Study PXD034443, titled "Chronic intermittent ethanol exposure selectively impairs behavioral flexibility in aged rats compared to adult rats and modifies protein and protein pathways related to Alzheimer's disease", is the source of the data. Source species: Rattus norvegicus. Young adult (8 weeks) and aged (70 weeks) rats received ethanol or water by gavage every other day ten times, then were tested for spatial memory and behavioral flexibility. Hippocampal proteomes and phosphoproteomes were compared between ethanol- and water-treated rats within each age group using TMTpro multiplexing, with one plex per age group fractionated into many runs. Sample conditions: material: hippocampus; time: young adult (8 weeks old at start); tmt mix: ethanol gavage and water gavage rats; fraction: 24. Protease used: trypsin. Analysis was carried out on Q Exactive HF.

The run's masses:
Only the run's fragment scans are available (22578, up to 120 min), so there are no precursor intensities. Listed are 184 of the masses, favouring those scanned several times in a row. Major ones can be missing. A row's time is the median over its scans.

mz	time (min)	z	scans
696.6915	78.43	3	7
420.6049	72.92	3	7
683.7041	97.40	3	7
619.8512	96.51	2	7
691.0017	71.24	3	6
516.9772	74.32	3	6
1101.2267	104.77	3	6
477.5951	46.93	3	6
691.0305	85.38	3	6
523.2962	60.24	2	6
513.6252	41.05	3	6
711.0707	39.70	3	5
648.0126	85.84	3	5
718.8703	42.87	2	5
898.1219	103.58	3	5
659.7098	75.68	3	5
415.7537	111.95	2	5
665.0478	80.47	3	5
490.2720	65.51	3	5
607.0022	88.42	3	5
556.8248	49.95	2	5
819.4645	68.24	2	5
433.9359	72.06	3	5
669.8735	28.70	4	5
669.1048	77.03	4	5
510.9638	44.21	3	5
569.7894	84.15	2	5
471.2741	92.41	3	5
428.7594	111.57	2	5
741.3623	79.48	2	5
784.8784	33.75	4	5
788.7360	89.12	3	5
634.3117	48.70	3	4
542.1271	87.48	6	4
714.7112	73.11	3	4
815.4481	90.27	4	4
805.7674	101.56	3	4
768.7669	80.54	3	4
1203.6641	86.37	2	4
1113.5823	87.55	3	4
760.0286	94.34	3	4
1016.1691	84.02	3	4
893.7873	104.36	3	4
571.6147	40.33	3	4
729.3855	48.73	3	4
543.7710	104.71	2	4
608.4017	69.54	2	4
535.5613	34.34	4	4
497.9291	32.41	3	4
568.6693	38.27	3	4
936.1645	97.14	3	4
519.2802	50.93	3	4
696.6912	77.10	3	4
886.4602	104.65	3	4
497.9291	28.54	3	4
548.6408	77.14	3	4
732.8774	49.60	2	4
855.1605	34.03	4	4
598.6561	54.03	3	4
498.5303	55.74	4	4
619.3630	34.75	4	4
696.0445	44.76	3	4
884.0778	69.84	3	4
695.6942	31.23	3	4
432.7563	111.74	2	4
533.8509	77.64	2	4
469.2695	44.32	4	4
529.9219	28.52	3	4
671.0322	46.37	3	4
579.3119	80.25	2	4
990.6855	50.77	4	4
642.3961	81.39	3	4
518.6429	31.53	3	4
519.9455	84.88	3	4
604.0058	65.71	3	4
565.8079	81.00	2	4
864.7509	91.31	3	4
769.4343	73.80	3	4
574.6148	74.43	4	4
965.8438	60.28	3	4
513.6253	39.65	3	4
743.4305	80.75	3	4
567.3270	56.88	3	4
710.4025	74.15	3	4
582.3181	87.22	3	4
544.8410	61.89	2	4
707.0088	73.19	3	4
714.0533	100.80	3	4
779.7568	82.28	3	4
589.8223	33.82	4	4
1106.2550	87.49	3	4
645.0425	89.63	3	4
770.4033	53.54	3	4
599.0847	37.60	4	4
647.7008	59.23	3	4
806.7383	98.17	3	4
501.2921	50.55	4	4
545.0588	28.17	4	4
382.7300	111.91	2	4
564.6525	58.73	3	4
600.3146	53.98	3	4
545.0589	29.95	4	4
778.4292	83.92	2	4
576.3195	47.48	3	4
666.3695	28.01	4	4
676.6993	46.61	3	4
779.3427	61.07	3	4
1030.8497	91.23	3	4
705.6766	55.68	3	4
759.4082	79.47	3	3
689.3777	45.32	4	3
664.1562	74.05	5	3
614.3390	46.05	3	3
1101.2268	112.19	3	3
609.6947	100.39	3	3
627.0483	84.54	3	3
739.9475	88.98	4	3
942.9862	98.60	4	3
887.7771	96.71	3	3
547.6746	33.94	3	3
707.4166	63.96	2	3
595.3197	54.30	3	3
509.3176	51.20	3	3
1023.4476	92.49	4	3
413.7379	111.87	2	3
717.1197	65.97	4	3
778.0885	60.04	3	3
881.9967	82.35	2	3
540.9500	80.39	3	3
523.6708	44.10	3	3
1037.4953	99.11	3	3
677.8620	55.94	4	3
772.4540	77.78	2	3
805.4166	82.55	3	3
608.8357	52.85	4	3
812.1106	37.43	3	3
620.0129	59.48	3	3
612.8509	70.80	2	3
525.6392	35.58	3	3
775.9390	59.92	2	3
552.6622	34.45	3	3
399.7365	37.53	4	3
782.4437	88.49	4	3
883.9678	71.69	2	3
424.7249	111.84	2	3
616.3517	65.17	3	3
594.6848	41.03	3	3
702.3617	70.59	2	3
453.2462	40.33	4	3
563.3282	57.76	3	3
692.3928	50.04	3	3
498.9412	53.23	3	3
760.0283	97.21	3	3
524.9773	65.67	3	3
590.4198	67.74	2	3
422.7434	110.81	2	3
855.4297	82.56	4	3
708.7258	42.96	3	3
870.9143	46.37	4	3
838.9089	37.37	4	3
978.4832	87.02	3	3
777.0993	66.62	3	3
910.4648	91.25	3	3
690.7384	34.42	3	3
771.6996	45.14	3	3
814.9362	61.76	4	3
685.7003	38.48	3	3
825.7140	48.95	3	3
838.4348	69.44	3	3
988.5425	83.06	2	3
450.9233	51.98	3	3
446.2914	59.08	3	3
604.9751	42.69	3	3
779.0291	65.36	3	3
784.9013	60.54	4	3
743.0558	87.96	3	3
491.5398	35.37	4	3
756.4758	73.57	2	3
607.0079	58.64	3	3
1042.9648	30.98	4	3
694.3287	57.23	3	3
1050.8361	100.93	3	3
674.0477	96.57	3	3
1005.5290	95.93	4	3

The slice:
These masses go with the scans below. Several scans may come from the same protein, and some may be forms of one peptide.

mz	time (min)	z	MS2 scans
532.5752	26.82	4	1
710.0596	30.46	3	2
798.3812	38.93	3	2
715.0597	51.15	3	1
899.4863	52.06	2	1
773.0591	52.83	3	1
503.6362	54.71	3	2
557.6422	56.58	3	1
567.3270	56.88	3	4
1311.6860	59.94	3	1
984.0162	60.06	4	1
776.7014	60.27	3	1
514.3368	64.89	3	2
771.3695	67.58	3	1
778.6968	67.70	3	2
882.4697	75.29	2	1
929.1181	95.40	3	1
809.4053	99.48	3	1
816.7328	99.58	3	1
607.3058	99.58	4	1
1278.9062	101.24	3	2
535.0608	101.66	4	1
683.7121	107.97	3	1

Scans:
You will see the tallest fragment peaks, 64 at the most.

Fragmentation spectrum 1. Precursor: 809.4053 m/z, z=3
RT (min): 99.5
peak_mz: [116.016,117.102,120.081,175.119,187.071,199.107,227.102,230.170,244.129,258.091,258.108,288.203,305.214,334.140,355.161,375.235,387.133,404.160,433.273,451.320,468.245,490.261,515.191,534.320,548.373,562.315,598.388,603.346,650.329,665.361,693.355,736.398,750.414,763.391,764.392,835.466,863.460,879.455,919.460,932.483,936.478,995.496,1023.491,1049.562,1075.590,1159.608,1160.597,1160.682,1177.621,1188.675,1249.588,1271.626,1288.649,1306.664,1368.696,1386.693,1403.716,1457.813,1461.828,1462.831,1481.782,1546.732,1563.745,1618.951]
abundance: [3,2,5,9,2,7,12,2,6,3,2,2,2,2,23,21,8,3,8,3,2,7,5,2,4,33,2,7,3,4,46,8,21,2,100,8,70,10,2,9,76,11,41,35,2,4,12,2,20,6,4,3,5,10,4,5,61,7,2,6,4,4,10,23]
Fragment ions:
imm F	120.081
y1	175.119
int GE	187.071
int PE-CO	199.107
int PE	227.102
int C[Carbamidomethyl]P	258.091
int EQ	258.108
y2	288.203
tag ion	305.214
int GEF	334.140
int PEQ	355.161
y3	375.235
int C[Carbamidomethyl]PE	387.133
b1	433.273
int PEQL	468.245
y4	490.261
int C[Carbamidomethyl]PEQ	515.191
a2	534.320
b2	562.315
y5	603.346
a3	665.361
b3	693.355
a4	736.398
y6	750.414
b4	764.392
a5	835.466
b5	863.460
y7	879.455
y8-NH3	919.460
y8	936.478
a6	995.496
b6	1023.491
y9	1049.562
y10-H2O	1159.608
y10-NH3	1160.597
y10	1177.621
b8	1249.588
y11-H2O	1288.649
y11	1306.664
y12-NH3	1386.693
y12	1403.716
y13-NH3	1546.732
y13	1563.745
Proposed sequence: [TMTpro]-QEMAVC[Carbamidomethyl]PEQLGEFLDSLR
Probability correct: 99%
Runners-up: n/a
Source protein: N-terminal EF-hand calcium-binding protein 2 (Necab2, F1LQY6)

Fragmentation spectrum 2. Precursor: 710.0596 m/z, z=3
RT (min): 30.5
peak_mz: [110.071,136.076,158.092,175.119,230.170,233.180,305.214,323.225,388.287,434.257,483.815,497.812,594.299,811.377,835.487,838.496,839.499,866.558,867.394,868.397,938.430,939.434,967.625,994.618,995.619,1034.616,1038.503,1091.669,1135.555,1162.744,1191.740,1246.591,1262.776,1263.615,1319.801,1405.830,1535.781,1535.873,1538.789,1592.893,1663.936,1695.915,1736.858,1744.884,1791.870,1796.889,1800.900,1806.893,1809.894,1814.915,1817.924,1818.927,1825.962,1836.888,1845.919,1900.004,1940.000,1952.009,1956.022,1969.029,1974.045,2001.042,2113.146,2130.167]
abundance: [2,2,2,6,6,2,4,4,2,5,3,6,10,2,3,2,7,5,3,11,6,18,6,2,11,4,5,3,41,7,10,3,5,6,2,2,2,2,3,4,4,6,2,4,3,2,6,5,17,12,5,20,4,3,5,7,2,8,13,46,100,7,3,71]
Fragment ions:
imm Y	136.076
y1-NH3	158.092
y1	175.119
tag ion	305.214
b1	434.257
b3 2+	497.812
y5	594.299
b2	866.558
y8	867.394
y9	938.430
b3	994.618
b4	1091.669
b8	1405.830
Proposed sequence: [TMTpro]-EK[TMTpro]QPVAGSEGAQYR
Probability correct: 90%
Runners-up: n/a
Source protein: Testin (Tes, Q2LAP6)

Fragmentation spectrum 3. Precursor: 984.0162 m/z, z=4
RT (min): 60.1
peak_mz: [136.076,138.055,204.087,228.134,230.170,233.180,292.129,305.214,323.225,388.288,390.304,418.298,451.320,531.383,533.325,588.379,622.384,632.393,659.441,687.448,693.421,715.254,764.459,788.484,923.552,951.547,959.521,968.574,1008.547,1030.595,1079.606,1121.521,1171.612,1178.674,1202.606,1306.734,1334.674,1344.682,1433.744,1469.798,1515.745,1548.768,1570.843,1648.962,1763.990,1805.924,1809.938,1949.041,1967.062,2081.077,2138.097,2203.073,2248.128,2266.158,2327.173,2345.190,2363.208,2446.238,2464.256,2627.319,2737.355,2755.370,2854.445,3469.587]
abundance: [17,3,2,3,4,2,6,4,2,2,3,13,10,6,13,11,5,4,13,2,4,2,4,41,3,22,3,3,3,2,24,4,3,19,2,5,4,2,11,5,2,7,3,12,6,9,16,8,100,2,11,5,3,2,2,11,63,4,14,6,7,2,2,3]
Fragment ions:
imm Y	136.076
int QV	228.134
int YQ	292.129
tag ion	305.214
a1	390.304
b1	418.298
y1	451.320
b2	531.383
y2	588.379
b3	659.441
y3	687.448
b4	788.484
a5	923.552
b5	951.547
y6	1030.595
b6	1079.606
b7	1178.674
b8	1306.734
b9	1469.798
b10	1570.843
y9	1648.962
y10	1763.990
y13	2081.077
y14	2138.097
y15-H2O	2248.128
y15	2266.158
y16-H2O	2345.190
y16	2363.208
y17-H2O	2446.238
y17	2464.256
y18	2627.319
y19-H2O	2737.355
y19	2755.370
y20	2854.445
Proposed sequence: [TMTpro]-ILQEYQVQYTPQGDSDDGK[TMTpro]ENQTVHK[TMTpro]
Probability correct: 95%
Runners-up: n/a
Source protein: Glutaminase kidney isoform, mitochondrial (Gls, P13264)

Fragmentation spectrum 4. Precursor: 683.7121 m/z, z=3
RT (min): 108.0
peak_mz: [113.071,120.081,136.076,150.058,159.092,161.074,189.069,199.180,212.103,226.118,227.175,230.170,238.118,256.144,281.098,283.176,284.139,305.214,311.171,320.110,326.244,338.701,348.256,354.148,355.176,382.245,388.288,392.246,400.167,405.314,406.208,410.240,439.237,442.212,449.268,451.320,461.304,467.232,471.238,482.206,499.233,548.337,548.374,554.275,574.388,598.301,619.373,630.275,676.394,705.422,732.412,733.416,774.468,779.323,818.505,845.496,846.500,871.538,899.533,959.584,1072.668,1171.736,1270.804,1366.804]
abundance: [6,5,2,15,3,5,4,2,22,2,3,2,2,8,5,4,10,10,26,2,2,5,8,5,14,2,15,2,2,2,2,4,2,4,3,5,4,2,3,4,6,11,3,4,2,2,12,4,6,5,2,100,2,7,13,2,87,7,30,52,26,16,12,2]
Fragment ions:
y1	150.058
int MG-CO	161.074
int MG	189.069
int IL-CO	199.180
int PN	212.103
int IL	227.175
y2	281.098
tag ion	305.214
int VPN	311.171
y3-H2O	320.110
int LLV	326.244
b1	392.246
int VVPN	410.240
int PNVM	442.212
b2	449.268
int PNVMG	499.233
b3	548.337
b4	619.373
int PNVMGM	630.275
b5	676.394
a6	705.422
b6	733.416
y7	779.323
a7	818.505
b7	846.500
b8	959.584
b9	1072.668
b10	1171.736
b11	1270.804
Proposed sequence: [TMTpro]-SGVAGGILLVVPNVMGMM
Probability correct: 99%
Runners-up: n/a
Source protein: Glutaminase kidney isoform, mitochondrial (Gls, P13264)

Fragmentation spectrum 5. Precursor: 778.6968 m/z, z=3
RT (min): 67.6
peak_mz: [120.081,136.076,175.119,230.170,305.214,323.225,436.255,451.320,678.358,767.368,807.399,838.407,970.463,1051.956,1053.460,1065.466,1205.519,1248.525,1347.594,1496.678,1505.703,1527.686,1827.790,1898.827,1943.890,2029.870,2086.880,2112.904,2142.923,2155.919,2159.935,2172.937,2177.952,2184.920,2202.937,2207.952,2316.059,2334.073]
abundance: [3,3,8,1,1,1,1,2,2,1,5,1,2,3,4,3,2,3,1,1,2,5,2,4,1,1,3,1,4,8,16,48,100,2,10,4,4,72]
Fragment ions: no ion series assigned
Proposed sequence: unidentified

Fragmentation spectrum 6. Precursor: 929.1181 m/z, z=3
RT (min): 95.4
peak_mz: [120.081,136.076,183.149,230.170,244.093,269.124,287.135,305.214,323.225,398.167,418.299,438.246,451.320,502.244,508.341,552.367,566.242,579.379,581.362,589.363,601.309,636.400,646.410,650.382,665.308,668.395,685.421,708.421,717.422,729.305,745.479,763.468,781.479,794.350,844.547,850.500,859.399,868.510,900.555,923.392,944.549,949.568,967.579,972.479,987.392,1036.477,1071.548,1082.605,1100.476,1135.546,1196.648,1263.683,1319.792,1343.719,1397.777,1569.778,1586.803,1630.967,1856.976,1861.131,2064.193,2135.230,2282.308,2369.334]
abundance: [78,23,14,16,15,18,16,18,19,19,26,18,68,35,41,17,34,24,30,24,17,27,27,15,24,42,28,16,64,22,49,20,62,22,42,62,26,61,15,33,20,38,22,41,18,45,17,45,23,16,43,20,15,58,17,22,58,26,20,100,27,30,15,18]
Fragment ions:
imm F	120.081
imm Y	136.076
int NE	244.093
tag ion	305.214
b1	418.299
y4-CH4SO	502.244
y4	566.242
b2	581.362
b3-H2O	650.382
y5-CH4SO	665.308
b3	668.395
y5	729.305
b4-H2O	763.468
b4	781.479
y6-CH4SO	794.350
b5-H2O	850.500
b5	868.510
y7-CH4SO	923.392
b6-H2O	949.568
b6	967.579
y7	987.392
y8-CH4SO	1036.477
b7	1082.605
y8	1100.476
y9-CH4SO	1135.546
b8	1196.648
b9	1343.719
b11-NH3	1569.778
b11	1586.803
Proposed sequence: [TMTpro]-LYSLSVDNFNEVLEEYPM[Oxidation]M[Oxidation]R
Probability correct: 99%
Runners-up: n/a
Source protein: Potassium/sodium hyperpolarization-activated cyclic nucleotide-gated channel 1 (Hcn1, Q9JKB0) (or a close relative)

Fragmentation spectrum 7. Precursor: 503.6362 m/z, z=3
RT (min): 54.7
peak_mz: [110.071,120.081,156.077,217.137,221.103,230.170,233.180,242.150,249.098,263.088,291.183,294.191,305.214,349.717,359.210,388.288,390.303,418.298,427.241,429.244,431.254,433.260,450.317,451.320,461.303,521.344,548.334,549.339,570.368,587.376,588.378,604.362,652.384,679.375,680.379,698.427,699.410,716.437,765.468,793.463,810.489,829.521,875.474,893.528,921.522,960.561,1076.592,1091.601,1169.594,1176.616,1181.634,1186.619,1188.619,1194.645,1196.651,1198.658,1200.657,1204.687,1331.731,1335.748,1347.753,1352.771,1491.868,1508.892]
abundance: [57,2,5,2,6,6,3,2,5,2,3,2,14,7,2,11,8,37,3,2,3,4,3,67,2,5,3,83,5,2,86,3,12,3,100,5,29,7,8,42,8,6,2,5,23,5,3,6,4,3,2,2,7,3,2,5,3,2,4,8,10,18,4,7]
Fragment ions:
imm H	110.071
int LQ	242.150
int MM	263.088
tag ion	305.214
a1	390.303
b1	418.298
y1	451.320
a2	521.344
b2	549.339
y2-H2O	570.368
y2	588.378
a3	652.384
b3	680.379
y3-H2O	698.427
y3-NH3	699.410
y3	716.437
a4	765.468
b4	793.463
y4	829.521
a5	893.528
b5	921.522
y5	960.561
y6	1091.601
prec	1508.892
Proposed sequence: [TMTpro]-LMMLQHK[TMTpro]
Probability correct: 99%
Runners-up: n/a
Source protein: Kinesin-like protein KIF21A (Kif21a, D3ZCG2)

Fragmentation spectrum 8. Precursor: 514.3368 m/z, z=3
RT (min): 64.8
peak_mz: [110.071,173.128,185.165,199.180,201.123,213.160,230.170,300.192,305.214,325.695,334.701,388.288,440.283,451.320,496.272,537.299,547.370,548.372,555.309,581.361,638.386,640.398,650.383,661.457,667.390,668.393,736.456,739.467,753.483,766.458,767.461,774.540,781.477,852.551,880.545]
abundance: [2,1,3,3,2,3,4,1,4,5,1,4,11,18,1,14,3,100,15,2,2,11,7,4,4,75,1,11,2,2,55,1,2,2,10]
Fragment ions:
int SL-CO	173.128
int LV-CO	185.165
int SL	201.123
int LV	213.160
int SLV	300.192
tag ion	305.214
a1	440.283
y1	451.320
b2-H2O	537.299
y2	548.372
b2	555.309
a3	640.398
b3-H2O	650.383
y3	661.457
b3	668.393
a4	739.467
b4	767.461
y4	774.540
a5	852.551
b5	880.545
Proposed sequence: [TMTpro]-YSLVIIPK[TMTpro]
Probability correct: 99%
Runners-up: n/a
Source protein: Mitochondrial pyruvate carrier 2 (Mpc2, P38718)

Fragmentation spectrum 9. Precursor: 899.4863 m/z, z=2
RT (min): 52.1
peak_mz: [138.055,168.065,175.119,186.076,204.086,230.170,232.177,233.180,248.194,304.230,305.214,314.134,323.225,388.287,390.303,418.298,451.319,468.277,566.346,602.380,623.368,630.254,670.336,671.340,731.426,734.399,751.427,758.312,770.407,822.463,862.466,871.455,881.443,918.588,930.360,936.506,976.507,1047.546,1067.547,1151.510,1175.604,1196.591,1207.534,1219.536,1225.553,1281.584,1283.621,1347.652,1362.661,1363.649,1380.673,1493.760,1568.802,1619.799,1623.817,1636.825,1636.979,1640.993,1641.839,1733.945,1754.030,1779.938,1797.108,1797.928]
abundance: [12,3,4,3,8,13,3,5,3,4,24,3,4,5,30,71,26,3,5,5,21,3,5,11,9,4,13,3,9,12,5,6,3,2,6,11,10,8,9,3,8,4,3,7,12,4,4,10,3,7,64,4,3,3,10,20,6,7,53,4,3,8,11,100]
Fragment ions:
tag ion	305.214
int PSE	314.134
a1	390.303
b1	418.298
y1	451.319
y2	566.346
b3	602.380
y3	623.368
int PSEMNA	630.254
b4	731.426
y4-NH3	734.399
y4	751.427
y5	822.463
b5	862.466
y6	936.506
b6	976.507
b7	1047.546
y7	1067.547
b8	1175.604
y8	1196.591
y9	1283.621
b10	1347.652
y10-H2O	1362.661
y10-NH3	1363.649
y10	1380.673
Proposed sequence: [TMTpro]-LPSEMNAQGDK[TMTpro]
Probability correct: 99%
Runners-up: n/a
Source protein: Testin (Tes, Q2LAP6)

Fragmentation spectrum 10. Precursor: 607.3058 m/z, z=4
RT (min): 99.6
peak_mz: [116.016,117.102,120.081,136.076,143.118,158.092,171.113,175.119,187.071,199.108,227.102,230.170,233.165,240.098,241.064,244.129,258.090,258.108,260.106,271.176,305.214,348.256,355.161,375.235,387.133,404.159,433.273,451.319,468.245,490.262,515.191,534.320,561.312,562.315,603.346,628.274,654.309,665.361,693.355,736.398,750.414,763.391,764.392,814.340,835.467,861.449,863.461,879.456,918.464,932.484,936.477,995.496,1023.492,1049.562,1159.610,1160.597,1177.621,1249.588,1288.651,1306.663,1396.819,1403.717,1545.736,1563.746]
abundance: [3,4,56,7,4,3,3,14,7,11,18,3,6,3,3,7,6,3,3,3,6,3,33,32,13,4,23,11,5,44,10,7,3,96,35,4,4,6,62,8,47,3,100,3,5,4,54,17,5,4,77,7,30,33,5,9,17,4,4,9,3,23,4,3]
The same neutral mass as scan 1, in a different charge state and at about the same time. The peaks in common include scan 1's y6, y7, y8, y9, y10, y11, y12 and y13.
Fragment ions:
imm F	120.081
int AV-CO	143.118
y1-NH3	158.092
int AV	171.113
y1	175.119
int GE	187.071
int PE-CO	199.108
int PE	227.102
int EQ-H2O	240.098
int C[Carbamidomethyl]P	258.090
int EQ	258.108
int VC[Carbamidomethyl]	260.106
y2-NH3	271.176
tag ion	305.214
int PEQ	355.161
y3	375.235
int C[Carbamidomethyl]PE	387.133
b1	433.273
int PEQL	468.245
y4	490.262
int C[Carbamidomethyl]PEQ	515.191
a2	534.320
b2	562.315
y5	603.346
int PEQLGE	654.309
a3	665.361
b3	693.355
a4	736.398
y6	750.414
b4	764.392
a5	835.467
y7-H2O	861.449
b5	863.461
y7	879.456
y8-H2O	918.464
y8	936.477
a6	995.496
b6	1023.492
y9	1049.562
y10-H2O	1159.610
y10-NH3	1160.597
y10	1177.621
b8	1249.588
y11-H2O	1288.651
y11	1306.663
y12	1403.717
y13-H2O	1545.736
y13	1563.746
Proposed sequence: [TMTpro]-QEMAVC[Carbamidomethyl]PEQLGEFLDSLR
Probability correct: 99%
Runners-up: n/a
Source protein: N-terminal EF-hand calcium-binding protein 2 (Necab2, F1LQY6)

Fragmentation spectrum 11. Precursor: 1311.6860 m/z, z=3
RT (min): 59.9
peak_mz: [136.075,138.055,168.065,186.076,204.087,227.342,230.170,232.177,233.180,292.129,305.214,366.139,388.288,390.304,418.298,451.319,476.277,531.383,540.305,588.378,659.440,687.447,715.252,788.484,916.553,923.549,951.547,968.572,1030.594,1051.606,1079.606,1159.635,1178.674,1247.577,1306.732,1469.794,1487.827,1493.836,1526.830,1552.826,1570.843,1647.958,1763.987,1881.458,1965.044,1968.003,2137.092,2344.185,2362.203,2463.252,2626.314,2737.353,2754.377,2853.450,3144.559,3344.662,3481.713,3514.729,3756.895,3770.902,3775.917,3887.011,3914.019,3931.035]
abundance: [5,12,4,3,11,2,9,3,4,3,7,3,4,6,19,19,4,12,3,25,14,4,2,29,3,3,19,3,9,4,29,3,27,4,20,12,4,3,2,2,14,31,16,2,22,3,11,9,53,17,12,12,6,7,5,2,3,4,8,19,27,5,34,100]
The same neutral mass as scan 3, in a different charge state and at about the same time. The peaks in common include scan 3's b8, b9, b10, y1, y2, y3, y6 and y10.
Fragment ions:
imm Y	136.075
tag ion	305.214
a1	390.304
b1	418.298
y1	451.319
b2	531.383
y2	588.378
b3	659.440
y3	687.447
b4	788.484
y5	916.553
a5	923.549
b5	951.547
y6	1030.594
a6	1051.606
b6	1079.606
y7	1159.635
b7	1178.674
b8	1306.732
b9	1469.794
b10-H2O	1552.826
b10	1570.843
y10	1763.987
b14	1968.003
y19-H2O	2737.353
Proposed sequence: [TMTpro]-ILQEYQVQYTPQGDSDDGK[TMTpro]ENQTVHK[TMTpro]
Probability correct: 98%
Runners-up: n/a
Source protein: Glutaminase kidney isoform, mitochondrial (Gls, P13264)

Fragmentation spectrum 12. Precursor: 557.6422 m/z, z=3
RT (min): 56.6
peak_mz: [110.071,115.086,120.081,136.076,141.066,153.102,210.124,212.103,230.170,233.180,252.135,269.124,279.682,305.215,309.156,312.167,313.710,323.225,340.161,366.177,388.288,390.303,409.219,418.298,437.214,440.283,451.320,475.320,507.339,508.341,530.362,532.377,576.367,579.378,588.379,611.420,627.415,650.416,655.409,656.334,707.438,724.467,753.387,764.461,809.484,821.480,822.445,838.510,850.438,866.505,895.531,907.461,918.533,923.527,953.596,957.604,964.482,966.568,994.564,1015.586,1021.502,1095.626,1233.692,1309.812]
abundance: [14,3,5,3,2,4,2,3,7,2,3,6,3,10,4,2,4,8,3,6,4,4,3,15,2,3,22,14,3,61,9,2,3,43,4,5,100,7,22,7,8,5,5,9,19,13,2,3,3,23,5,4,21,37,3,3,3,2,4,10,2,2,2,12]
Fragment ions:
int PGG	212.103
int PPG	252.135
int PGGG	269.124
tag ion	305.215
int PPGG	309.156
int PGGGA	340.161
int PPGGG	366.177
a1	390.303
b1	418.298
int PPGGGA	437.214
y1	451.320
b2	475.320
y2	508.341
y3	579.378
y4	650.416
b4-H3PO4	655.409
b3	656.334
y5	707.438
b4	753.387
y6	764.461
b6-H3PO4	809.484
y7	821.480
a5	822.445
b5	850.438
b7-H3PO4	866.505
b6	907.461
y8	918.533
b8-H3PO4	923.527
b7	964.482
b9-H3PO4	994.564
y9	1015.586
b8	1021.502
Proposed sequence: [TMTpro]-LGT[Phospho]PPGGGAAGK[TMTpro]
Probability correct: 99%
Runners-up: n/a
Source protein: Potassium/sodium hyperpolarization-activated cyclic nucleotide-gated channel 1 (Hcn1, Q9JKB0)

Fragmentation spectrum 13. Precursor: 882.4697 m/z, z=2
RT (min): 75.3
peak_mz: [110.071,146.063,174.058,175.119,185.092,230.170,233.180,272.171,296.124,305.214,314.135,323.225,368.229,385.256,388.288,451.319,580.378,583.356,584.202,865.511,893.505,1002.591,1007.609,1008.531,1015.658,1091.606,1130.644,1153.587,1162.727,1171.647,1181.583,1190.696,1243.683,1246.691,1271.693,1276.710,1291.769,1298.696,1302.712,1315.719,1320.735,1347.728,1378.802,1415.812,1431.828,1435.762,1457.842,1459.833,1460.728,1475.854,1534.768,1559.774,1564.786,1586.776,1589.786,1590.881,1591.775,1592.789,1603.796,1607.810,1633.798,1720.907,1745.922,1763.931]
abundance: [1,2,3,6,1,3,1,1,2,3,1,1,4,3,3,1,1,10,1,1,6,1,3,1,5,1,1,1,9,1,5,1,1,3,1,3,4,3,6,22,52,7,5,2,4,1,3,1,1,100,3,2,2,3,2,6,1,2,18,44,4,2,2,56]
Fragment ions:
a1	146.063
b1	174.058
y1	175.119
int PSE-H2O	296.124
tag ion	305.214
int PSE	314.135
y3-NH3	368.229
y3	385.256
y5	583.356
b5-H2O	584.202
int PSEFK[TMTpro]	893.505
y6	1015.658
a7	1153.587
y7	1162.727
b7	1181.583
y8	1291.769
y9	1378.802
y10-H2O	1457.842
y10	1475.854
y11	1590.881
prec	1763.931
Proposed sequence: [Acetyl]-MDPSEFK[TMTpro]PTPLR
Probability correct: 99%
Runners-up: n/a
Source protein: DNA repair protein SWI5 homolog (Swi5, A0A8L2QIG3)

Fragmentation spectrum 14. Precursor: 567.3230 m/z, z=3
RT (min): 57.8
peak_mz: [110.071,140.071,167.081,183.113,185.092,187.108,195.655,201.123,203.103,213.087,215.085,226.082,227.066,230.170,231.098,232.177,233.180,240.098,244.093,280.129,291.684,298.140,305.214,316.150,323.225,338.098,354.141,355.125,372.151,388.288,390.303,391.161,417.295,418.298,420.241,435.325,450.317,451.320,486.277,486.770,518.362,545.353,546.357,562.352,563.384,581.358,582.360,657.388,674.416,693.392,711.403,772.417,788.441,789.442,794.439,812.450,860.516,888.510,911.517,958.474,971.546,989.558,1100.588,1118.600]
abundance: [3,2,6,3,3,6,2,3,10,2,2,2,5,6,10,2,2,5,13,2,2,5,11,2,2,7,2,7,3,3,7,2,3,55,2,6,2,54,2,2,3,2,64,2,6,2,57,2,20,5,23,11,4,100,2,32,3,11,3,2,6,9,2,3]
Fragment ions:
int VT-H2O	183.113
int VT	201.123
int TE-CO	203.103
int TE-H2O	213.087
int TE	231.098
int QD	244.093
y2 2+	291.684
int DVT-H2O	298.140
tag ion	305.214
int DVT	316.150
int QQD	372.151
a1	390.303
b1	418.298
y1	451.320
a2	518.362
b2	546.357
y2	582.360
b3-NH3	657.388
b3	674.416
y3-H2O	693.392
y3	711.403
b4-NH3	772.417
b4	789.442
y4-H2O	794.439
y4	812.450
a5	860.516
b5	888.510
y5	911.517
b6-H2O	971.546
b6	989.558
b7-H2O	1100.588
b7	1118.600
Proposed sequence: [TMTpro]-LQQDVTEMK[TMTpro]
Probability correct: 99%
Runners-up: n/a
Source protein: Kinesin-like protein KIF21A (Kif21a, D3ZCG2)

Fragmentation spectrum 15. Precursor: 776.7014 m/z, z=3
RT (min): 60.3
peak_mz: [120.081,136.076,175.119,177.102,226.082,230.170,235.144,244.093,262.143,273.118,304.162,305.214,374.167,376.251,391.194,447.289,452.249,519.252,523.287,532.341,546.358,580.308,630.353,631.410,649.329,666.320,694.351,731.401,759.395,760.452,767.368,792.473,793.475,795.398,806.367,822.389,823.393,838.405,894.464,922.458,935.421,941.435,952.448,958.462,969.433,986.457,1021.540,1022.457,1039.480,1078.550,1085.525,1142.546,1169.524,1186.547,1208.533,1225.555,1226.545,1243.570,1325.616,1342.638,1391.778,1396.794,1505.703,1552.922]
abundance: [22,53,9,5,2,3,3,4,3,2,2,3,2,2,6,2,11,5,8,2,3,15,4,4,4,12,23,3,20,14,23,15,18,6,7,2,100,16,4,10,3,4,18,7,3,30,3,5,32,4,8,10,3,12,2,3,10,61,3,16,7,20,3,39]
Fragment ions:
imm F	120.081
imm Y	136.076
y1	175.119
int NE-H2O	226.082
int NE	244.093
int SNA	273.118
y2	304.162
tag ion	305.214
y3-NH3	374.167
y3	391.194
b1	452.249
y4	519.252
b2	523.287
b3	580.308
b4-CH4SO	630.353
y5	666.320
b4	694.351
b5-CH4SO	759.395
y6	767.368
a5	795.398
b5-NH3	806.367
b5	823.393
y7	838.405
b6-CH4SO	922.458
y8-NH3	935.421
y8	952.448
a6	958.462
b6-NH3	969.433
b6	986.457
y9-NH3	1022.457
y9	1039.480
b8-CH4SO	1078.550
b7	1085.525
b8	1142.546
y10-NH3	1169.524
y10	1186.547
y11-H2O	1225.555
y11-NH3	1226.545
y11	1243.570
y12-NH3	1325.616
y12	1342.638
y13	1505.703
Proposed sequence: [TMTpro]-M[Oxidation]AGNEYVGFSNATFQSER
Probability correct: 99%
Runners-up: n/a
Source protein: Glutaminase kidney isoform, mitochondrial (Gls, P13264)

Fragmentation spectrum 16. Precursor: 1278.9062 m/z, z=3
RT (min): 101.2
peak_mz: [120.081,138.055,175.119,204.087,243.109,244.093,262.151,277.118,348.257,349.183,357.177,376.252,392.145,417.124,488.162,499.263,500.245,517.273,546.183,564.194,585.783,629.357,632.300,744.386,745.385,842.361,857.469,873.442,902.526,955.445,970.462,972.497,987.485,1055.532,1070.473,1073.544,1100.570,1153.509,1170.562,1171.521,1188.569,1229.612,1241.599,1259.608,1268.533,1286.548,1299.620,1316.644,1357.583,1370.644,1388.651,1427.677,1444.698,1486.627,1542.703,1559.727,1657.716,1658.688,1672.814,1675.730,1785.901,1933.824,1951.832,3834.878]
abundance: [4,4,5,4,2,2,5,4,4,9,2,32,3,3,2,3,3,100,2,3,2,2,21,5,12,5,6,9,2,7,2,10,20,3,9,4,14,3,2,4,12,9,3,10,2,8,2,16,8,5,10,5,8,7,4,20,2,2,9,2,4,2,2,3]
Fragment ions:
imm F	120.081
y1	175.119
int NQ	243.109
int DQ	244.093
y2	262.151
int FE	277.118
a1	348.257
y3	349.183
int LDQ	357.177
b1	376.252
int DFE	392.145
int EGDD	417.124
y5-H2O	499.263
y5-NH3	500.245
y5	517.273
b4-H3PO4	629.357
y6	632.300
b5-H3PO4	744.386
y7	745.385
b5	842.361
b6-H3PO4	857.469
y8	873.442
b6	955.445
y9-NH3	970.462
b7-H3PO4	972.497
y9	987.485
b7	1070.473
b8-H3PO4	1073.544
y10	1100.570
b8-H2O	1153.509
b8	1171.521
b9-H3PO4	1188.569
y11	1229.612
b10-H3PO4	1259.608
b9-H2O	1268.533
b9	1286.548
y12-NH3	1299.620
y12	1316.644
b10	1357.583
b11-H3PO4	1388.651
y13-NH3	1427.677
y13	1444.698
b11	1486.627
y14-NH3	1542.703
y14	1559.727
b13	1658.688
y15	1672.814
b14-H3PO4	1675.730
y16	1785.901
b16-H3PO4	1951.832
Proposed sequence: [TMTpro]-APSS[Phospho]DLDTDAEGDDFELLDQSELNQLDPASSR
Probability correct: 55%
Runners-up: [TMTpro]-APS[Phospho]SDLDTDAEGDDFELLDQSELNQLDPASSR (40%)
Source protein: Fam134c protein (Retreg3, B2GV94)

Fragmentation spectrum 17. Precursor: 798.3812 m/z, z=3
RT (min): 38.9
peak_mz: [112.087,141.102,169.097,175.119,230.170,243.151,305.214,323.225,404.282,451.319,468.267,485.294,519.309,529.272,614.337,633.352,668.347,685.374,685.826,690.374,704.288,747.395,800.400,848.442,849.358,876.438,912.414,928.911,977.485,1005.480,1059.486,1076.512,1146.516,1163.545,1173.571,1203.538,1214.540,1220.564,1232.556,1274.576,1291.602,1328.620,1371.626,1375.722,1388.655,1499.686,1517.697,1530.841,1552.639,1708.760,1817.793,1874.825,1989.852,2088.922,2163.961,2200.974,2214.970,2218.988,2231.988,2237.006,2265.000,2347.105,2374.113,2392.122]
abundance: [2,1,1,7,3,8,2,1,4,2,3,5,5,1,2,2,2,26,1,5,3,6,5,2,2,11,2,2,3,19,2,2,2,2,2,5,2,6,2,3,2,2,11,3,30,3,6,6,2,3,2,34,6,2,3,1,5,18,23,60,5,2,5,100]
Fragment ions:
imm R-NH3	112.087
int PA-CO	141.102
int PA	169.097
y1	175.119
y4 2+	243.151
tag ion	305.214
b1	404.282
y4-NH3	468.267
y4	485.294
b2	519.309
y5	614.337
b4	633.352
y6-NH3	668.347
y6	685.374
y13-H2O 2+	685.826
b5	690.374
b6	747.395
y7	800.400
a7	848.442
b7	876.438
y8-NH3	912.414
y19-H2O 2+	928.911
a8	977.485
b8	1005.480
y9-NH3	1059.486
y9	1076.512
y10-NH3	1146.516
y10	1163.545
b10	1173.571
y11-NH3	1203.538
y11	1220.564
y12-NH3	1274.576
y12	1291.602
y13-NH3	1371.626
y13	1388.655
y14-H2O	1499.686
y14	1517.697
b15	1708.760
y18	1817.793
y19	1874.825
y20	1989.852
Proposed sequence: [TMTpro]-VDGGGGEEPAGSFEDAEGPRR
Probability correct: 99%
Runners-up: n/a
Source protein: Potassium/sodium hyperpolarization-activated cyclic nucleotide-gated channel 1 (Hcn1, Q9JKB0)

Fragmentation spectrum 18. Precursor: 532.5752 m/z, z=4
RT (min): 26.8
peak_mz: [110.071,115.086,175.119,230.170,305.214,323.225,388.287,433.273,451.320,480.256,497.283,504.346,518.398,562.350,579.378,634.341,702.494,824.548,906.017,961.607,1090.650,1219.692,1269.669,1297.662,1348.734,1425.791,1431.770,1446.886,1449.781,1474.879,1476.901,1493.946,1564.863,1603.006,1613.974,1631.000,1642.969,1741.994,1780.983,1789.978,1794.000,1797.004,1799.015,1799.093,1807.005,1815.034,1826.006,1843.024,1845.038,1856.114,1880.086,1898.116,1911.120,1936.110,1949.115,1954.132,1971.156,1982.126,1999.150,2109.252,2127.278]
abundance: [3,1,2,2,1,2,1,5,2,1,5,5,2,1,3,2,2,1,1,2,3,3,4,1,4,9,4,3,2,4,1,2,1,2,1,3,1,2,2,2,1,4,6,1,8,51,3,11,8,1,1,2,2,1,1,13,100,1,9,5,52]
Fragment ions:
imm H	110.071
y1	175.119
tag ion	305.214
y5-NH3	480.256
y5	497.283
y6	634.341
b7	1493.946
a8	1603.006
b8-NH3	1613.974
b8	1631.000
b10	1799.093
b11	1856.114
prec	2127.278
Proposed sequence: [TMTpro]-K[TMTpro]LRPLYNHPAGPR
Probability correct: 90%
Runners-up: n/a
Source protein: Mitochondrial pyruvate carrier 2 (Mpc2, P38718)
Probably co-isolated: [TMTpro]-SK[TMTpro]HEEETVQK[TMTpro], 4+, precursor 532.56. Ions: y1 451.320, y2 579.378, b2 824.548, b3 961.607, b4 1090.650, b5 1219.692, b6 1348.734, b7 1449.781

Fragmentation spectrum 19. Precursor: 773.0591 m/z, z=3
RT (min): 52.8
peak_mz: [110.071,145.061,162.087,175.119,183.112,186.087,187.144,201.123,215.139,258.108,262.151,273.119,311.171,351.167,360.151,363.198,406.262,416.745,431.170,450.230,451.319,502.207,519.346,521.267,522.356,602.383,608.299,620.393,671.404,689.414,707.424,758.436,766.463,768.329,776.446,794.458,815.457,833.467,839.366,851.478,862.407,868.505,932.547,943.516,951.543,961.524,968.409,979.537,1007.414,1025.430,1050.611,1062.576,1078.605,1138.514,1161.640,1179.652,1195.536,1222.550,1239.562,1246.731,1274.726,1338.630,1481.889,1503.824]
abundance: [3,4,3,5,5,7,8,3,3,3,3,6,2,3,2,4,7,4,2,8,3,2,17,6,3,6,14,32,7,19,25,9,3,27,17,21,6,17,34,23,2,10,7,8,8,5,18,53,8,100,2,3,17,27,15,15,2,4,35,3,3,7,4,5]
Fragment ions:
int SG	145.061
y1	175.119
int VT-H2O	183.112
int GQ	186.087
int LT-CO	187.144
int VT	201.123
int LT	215.139
int GEA	258.108
y2	262.151
int SGQ	273.119
int SSGQ	360.151
y3	363.198
b1	406.262
y4	450.230
b2	519.346
y5	521.267
b3-H2O	602.383
y6	608.299
b3	620.393
b4-H2O	689.414
b4	707.424
a5	766.463
y7	768.329
b5-H2O	776.446
b5	794.458
b6-H2O	833.467
y8	839.366
b6	851.478
a7	951.543
b7-H2O	961.524
y9	968.409
b7	979.537
y10-H2O	1007.414
y10	1025.430
a8	1050.611
b8	1078.605
y11	1138.514
b9-H2O	1161.640
b9	1179.652
y12	1239.562
b10-H2O	1274.726
y13	1338.630
Proposed sequence: [TMTpro]-TLTSSGQVTLGEAC[Carbamidomethyl]SASTSR
Probability correct: 99%
Runners-up: n/a
Source protein: Kinesin-like protein KIF21A (Kif21a, D3ZCG2)

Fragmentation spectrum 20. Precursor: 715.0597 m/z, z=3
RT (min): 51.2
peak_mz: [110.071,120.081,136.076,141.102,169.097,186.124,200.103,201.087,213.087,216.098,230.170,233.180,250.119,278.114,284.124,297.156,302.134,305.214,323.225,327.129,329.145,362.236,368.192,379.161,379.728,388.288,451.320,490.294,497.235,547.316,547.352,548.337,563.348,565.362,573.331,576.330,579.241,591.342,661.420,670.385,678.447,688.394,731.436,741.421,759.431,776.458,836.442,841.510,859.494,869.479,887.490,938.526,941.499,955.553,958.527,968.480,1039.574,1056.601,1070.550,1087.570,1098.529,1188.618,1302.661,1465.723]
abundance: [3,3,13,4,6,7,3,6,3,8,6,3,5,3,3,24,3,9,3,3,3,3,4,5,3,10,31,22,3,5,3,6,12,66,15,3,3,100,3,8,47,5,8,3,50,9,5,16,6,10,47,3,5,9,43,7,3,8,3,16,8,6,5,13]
Fragment ions:
imm Y	136.076
int PA-CO	141.102
int PA	169.097
int AQ	200.103
int AE	201.087
int TN	216.098
int NY-CO	250.119
int NY	278.114
int AET-H2O	284.124
int PAQ	297.156
int AET	302.134
tag ion	305.214
int QAE	329.145
b1	362.236
int PAQA	368.192
int TNY	379.161
y1	451.320
b2	490.294
int PAQAE	497.235
y2-H2O	547.352
y2-NH3	548.337
a3	563.348
y2	565.362
b3-H2O	573.331
b3	591.342
y3-NH3	661.420
b4-H2O	670.385
y3	678.447
b4	688.394
a5	731.436
b5-H2O	741.421
b5	759.431
y4	841.510
a6	859.494
b6-H2O	869.479
b6	887.490
y5-NH3	938.526
b7-NH3	941.499
y5	955.553
b7	958.527
y6-NH3	1039.574
y6	1056.601
b8-NH3	1070.550
b8	1087.570
b9	1188.618
b10	1302.661
b11	1465.723
Proposed sequence: [TMTpro]-GQTPAQAETNYLNK[TMTpro]
Probability correct: 99%
Runners-up: n/a
Source protein: Band 4.1-like protein 5 (Epb41l5, Q5FVG2)

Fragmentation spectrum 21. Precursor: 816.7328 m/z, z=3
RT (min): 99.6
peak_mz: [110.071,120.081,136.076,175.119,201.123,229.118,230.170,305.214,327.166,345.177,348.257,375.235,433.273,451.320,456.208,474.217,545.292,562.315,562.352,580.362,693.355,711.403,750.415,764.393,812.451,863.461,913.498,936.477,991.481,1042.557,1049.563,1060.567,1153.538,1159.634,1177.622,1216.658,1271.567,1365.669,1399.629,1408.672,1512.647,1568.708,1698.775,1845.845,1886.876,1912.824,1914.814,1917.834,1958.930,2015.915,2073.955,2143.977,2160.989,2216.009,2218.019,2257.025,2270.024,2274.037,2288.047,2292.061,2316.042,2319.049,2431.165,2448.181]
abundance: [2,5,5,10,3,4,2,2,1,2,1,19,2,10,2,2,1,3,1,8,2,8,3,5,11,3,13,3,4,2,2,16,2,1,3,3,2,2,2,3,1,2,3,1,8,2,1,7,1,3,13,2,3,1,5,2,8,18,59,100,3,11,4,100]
Relative to scan 10, the neutral mass is about 21.98 Da heavier. The peaks in common include scan 10's b4, b5, y1, y3, y6, y8, y9 and y10. Shifted by that mass: that scan's b8 to 1271.567.
Fragment ions:
imm F	120.081
y1	175.119
tag ion	305.214
y3	375.235
b1	433.273
b2-NH3	545.292
b2	562.315
b3	693.355
y6	750.415
b4	764.393
b5	863.461
y8	936.477
y9	1049.563
y10	1177.622
b8	1271.567
b9	1399.629
y12-NH3	1408.672
y13-NH3	1568.708
b12	1698.775
b13	1845.845
y16	1886.876
b14	1958.930
y17	2015.915
b15	2073.955
b16-NH3	2143.977
b16	2160.989
b17-NH3	2257.025
prec	2448.181
Proposed sequence: [TMTpro]-QEMAVC[Carbamidomethyl]PEQLGEFLDSLR and a sodium ion in place of a proton (+21.982 Da), position not fixed by the fragments
Probability correct: 90%
Runners-up: n/a
Source protein: N-terminal EF-hand calcium-binding protein 2 (Necab2, F1LQY6)

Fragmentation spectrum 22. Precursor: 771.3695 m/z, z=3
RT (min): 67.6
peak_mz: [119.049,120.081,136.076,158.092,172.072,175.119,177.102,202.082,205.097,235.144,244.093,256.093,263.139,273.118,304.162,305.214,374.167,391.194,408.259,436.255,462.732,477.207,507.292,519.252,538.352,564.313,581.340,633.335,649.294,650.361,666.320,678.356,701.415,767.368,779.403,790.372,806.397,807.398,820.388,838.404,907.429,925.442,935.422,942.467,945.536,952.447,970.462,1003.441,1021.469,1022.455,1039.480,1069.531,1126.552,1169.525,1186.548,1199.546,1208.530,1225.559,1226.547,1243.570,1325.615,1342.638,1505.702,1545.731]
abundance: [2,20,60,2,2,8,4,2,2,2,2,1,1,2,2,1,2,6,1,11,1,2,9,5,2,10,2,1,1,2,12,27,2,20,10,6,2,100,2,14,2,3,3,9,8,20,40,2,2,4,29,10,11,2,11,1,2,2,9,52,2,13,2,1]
Against scan 15, this peptide measures about 16.00 Da lighter. Shared peaks include that scan's y6, y7, y8, y9, y10, y11, y12 and y13. Shifted by that mass: that scan's b1 to 436.255, b2 to 507.292, b3 to 564.313, b4 to 678.356, b5 to 807.398.
Fragment ions:
imm F	120.081
imm Y	136.076
y1-NH3	158.092
int GN	172.072
y1	175.119
int GF-CO	177.102
int SN	202.082
int GF	205.097
int YV-CO	235.144
int NE	244.093
int YV	263.139
int SNA	273.118
y2	304.162
tag ion	305.214
y3-NH3	374.167
y3	391.194
a1	408.259
b1	436.255
b2	507.292
y4	519.252
b3	564.313
y5-NH3	649.294
a4	650.361
y5	666.320
b4	678.356
y6	767.368
a5	779.403
b5-NH3	790.372
b5	807.398
y7-H2O	820.388
y7	838.404
y8-NH3	935.422
a6	942.467
y8	952.447
b6	970.462
y9-H2O	1021.469
y9-NH3	1022.455
y9	1039.480
b7	1069.531
b8	1126.552
y10-NH3	1169.525
y10	1186.548
y11-H2O	1225.559
y11-NH3	1226.547
y11	1243.570
y12-NH3	1325.615
y12	1342.638
y13	1505.702
b12	1545.731
Proposed sequence: [TMTpro]-MAGNEYVGFSNATFQSER
Probability correct: 99%
Runners-up: n/a
Source protein: Glutaminase kidney isoform, mitochondrial (Gls, P13264)

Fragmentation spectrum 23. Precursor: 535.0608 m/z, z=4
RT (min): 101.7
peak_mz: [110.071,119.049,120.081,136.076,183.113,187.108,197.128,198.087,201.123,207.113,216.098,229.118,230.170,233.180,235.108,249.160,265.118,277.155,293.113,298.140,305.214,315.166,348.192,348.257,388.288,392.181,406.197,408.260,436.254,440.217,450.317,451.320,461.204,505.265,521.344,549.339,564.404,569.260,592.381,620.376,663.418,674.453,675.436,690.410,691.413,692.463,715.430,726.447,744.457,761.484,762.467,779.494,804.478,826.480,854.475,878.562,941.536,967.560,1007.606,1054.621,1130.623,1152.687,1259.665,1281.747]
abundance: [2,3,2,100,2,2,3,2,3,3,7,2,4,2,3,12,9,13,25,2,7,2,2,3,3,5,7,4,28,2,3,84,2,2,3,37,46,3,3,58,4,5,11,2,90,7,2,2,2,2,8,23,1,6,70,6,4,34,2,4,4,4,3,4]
Fragment ions:
imm Y	136.076
int VS	187.108
int SQ-H2O	198.087
int EV-CO	201.123
int AY-CO	207.113
int SQ	216.098
int EV	229.118
int AY	235.108
int YL-CO	249.160
int YE-CO	265.118
int YL	277.155
int YE	293.113
tag ion	305.214
int VSQ	315.166
int AYL	348.192
int YEV	392.181
int LYE	406.197
a1	408.260
b1	436.254
int YLY	440.217
y1	451.320
int LYEV	505.265
a2	521.344
b2	549.339
y2	564.404
int YLYE	569.260
a3	592.381
b3	620.376
a4	663.418
y3-H2O	674.453
y3-NH3	675.436
b4	691.413
y3	692.463
y4-H2O	761.484
y4-NH3	762.467
y4	779.494
a5	826.480
b5	854.475
y5	878.562
b6	967.560
y6	1007.606
b7	1130.623
b8	1259.665
Proposed sequence: [TMTpro]-MLAAYLYEVSQLK[TMTpro]
Probability correct: 99%
Runners-up: n/a
Source protein: Cytosolic non-specific dipeptidase (Cndp2, Q6Q0N1)

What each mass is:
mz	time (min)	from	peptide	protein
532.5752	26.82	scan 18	[TMTpro]-K[TMTpro]LRPLYNHPAGPR	Mpc2
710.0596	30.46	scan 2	[TMTpro]-EK[TMTpro]QPVAGSEGAQYR	Tes
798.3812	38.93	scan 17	[TMTpro]-VDGGGGEEPAGSFEDAEGPRR	Hcn1
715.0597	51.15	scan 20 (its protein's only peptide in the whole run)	[TMTpro]-GQTPAQAETNYLNK[TMTpro]	Epb41l5 (rests on one peptide)
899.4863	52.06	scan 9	[TMTpro]-LPSEMNAQGDK[TMTpro]	Tes
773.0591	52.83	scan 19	[TMTpro]-TLTSSGQVTLGEAC[Carbamidomethyl]SASTSR	Kif21a
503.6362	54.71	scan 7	[TMTpro]-LMMLQHK[TMTpro]	Kif21a
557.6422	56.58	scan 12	[TMTpro]-LGT[Phospho]PPGGGAAGK[TMTpro]	Hcn1
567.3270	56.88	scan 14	[TMTpro]-LQQDVTEMK[TMTpro]	Kif21a
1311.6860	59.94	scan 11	[TMTpro]-ILQEYQVQYTPQGDSDDGK[TMTpro]ENQTVHK[TMTpro]	Gls
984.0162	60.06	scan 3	[TMTpro]-ILQEYQVQYTPQGDSDDGK[TMTpro]ENQTVHK[TMTpro]	Gls
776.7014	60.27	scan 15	[TMTpro]-M[Oxidation]AGNEYVGFSNATFQSER	Gls
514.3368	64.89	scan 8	[TMTpro]-YSLVIIPK[TMTpro]	Mpc2
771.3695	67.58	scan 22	[TMTpro]-MAGNEYVGFSNATFQSER	Gls
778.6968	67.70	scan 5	unassigned	-
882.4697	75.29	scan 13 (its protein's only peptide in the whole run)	[Acetyl]-MDPSEFK[TMTpro]PTPLR	Swi5 (rests on one peptide)
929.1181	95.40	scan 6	[TMTpro]-LYSLSVDNFNEVLEEYPM[Oxidation]M[Oxidation]R	Hcn1 (or a close relative)
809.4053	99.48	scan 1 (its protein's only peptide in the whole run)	[TMTpro]-QEMAVC[Carbamidomethyl]PEQLGEFLDSLR	Necab2 (rests on one peptide)
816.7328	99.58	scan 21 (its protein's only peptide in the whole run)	[TMTpro]-QEMAVC[Carbamidomethyl]PEQLGEFLDSLR with a sodium ion in place of a proton (+21.982 Da); the site is not settled	Necab2 (rests on one peptide)
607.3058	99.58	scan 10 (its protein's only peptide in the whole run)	[TMTpro]-QEMAVC[Carbamidomethyl]PEQLGEFLDSLR	Necab2 (rests on one peptide)
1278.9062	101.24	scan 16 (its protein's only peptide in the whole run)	[TMTpro]-APSS[Phospho]DLDTDAEGDDFELLDQSELNQLDPASSR (site uncertain)	Retreg3 (rests on one peptide)
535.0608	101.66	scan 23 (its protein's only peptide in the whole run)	[TMTpro]-MLAAYLYEVSQLK[TMTpro]	Cndp2 (rests on one peptide)
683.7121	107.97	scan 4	[TMTpro]-SGVAGGILLVVPNVMGMM	Gls

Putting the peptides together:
- Scans 2 and 9: 2 peptides of Testin (Tes, Q2LAP6). These scans cover residues 133-146 and 194-204 of its 419 residues.
- Scans 3, 4, 11, 15 and 22: 3 peptides of Glutaminase kidney isoform, mitochondrial (Gls, P13264). These scans cover residues 370-387, 487-504 and 643-668 of its 674 residues.
- Scans 6, 12 and 17: 3 peptides of Potassium/sodium hyperpolarization-activated cyclic nucleotide-gated channel 1 (Hcn1, Q9JKB0). These scans cover residues 37-48, 58-78 and 550-569 of its 902 residues. 1 of the peptides could also come from a close relative.
- Scans 7, 14 and 19: 3 peptides of Kinesin-like protein KIF21A (Kif21a, D3ZCG2). These scans cover residues 684-690, 761-769 and 1422-1441 of its 1672 residues.
- Scans 8 and 18: 2 peptides of Mitochondrial pyruvate carrier 2 (Mpc2, P38718). These scans cover residues 27-39 and 85-92 of its 127 residues.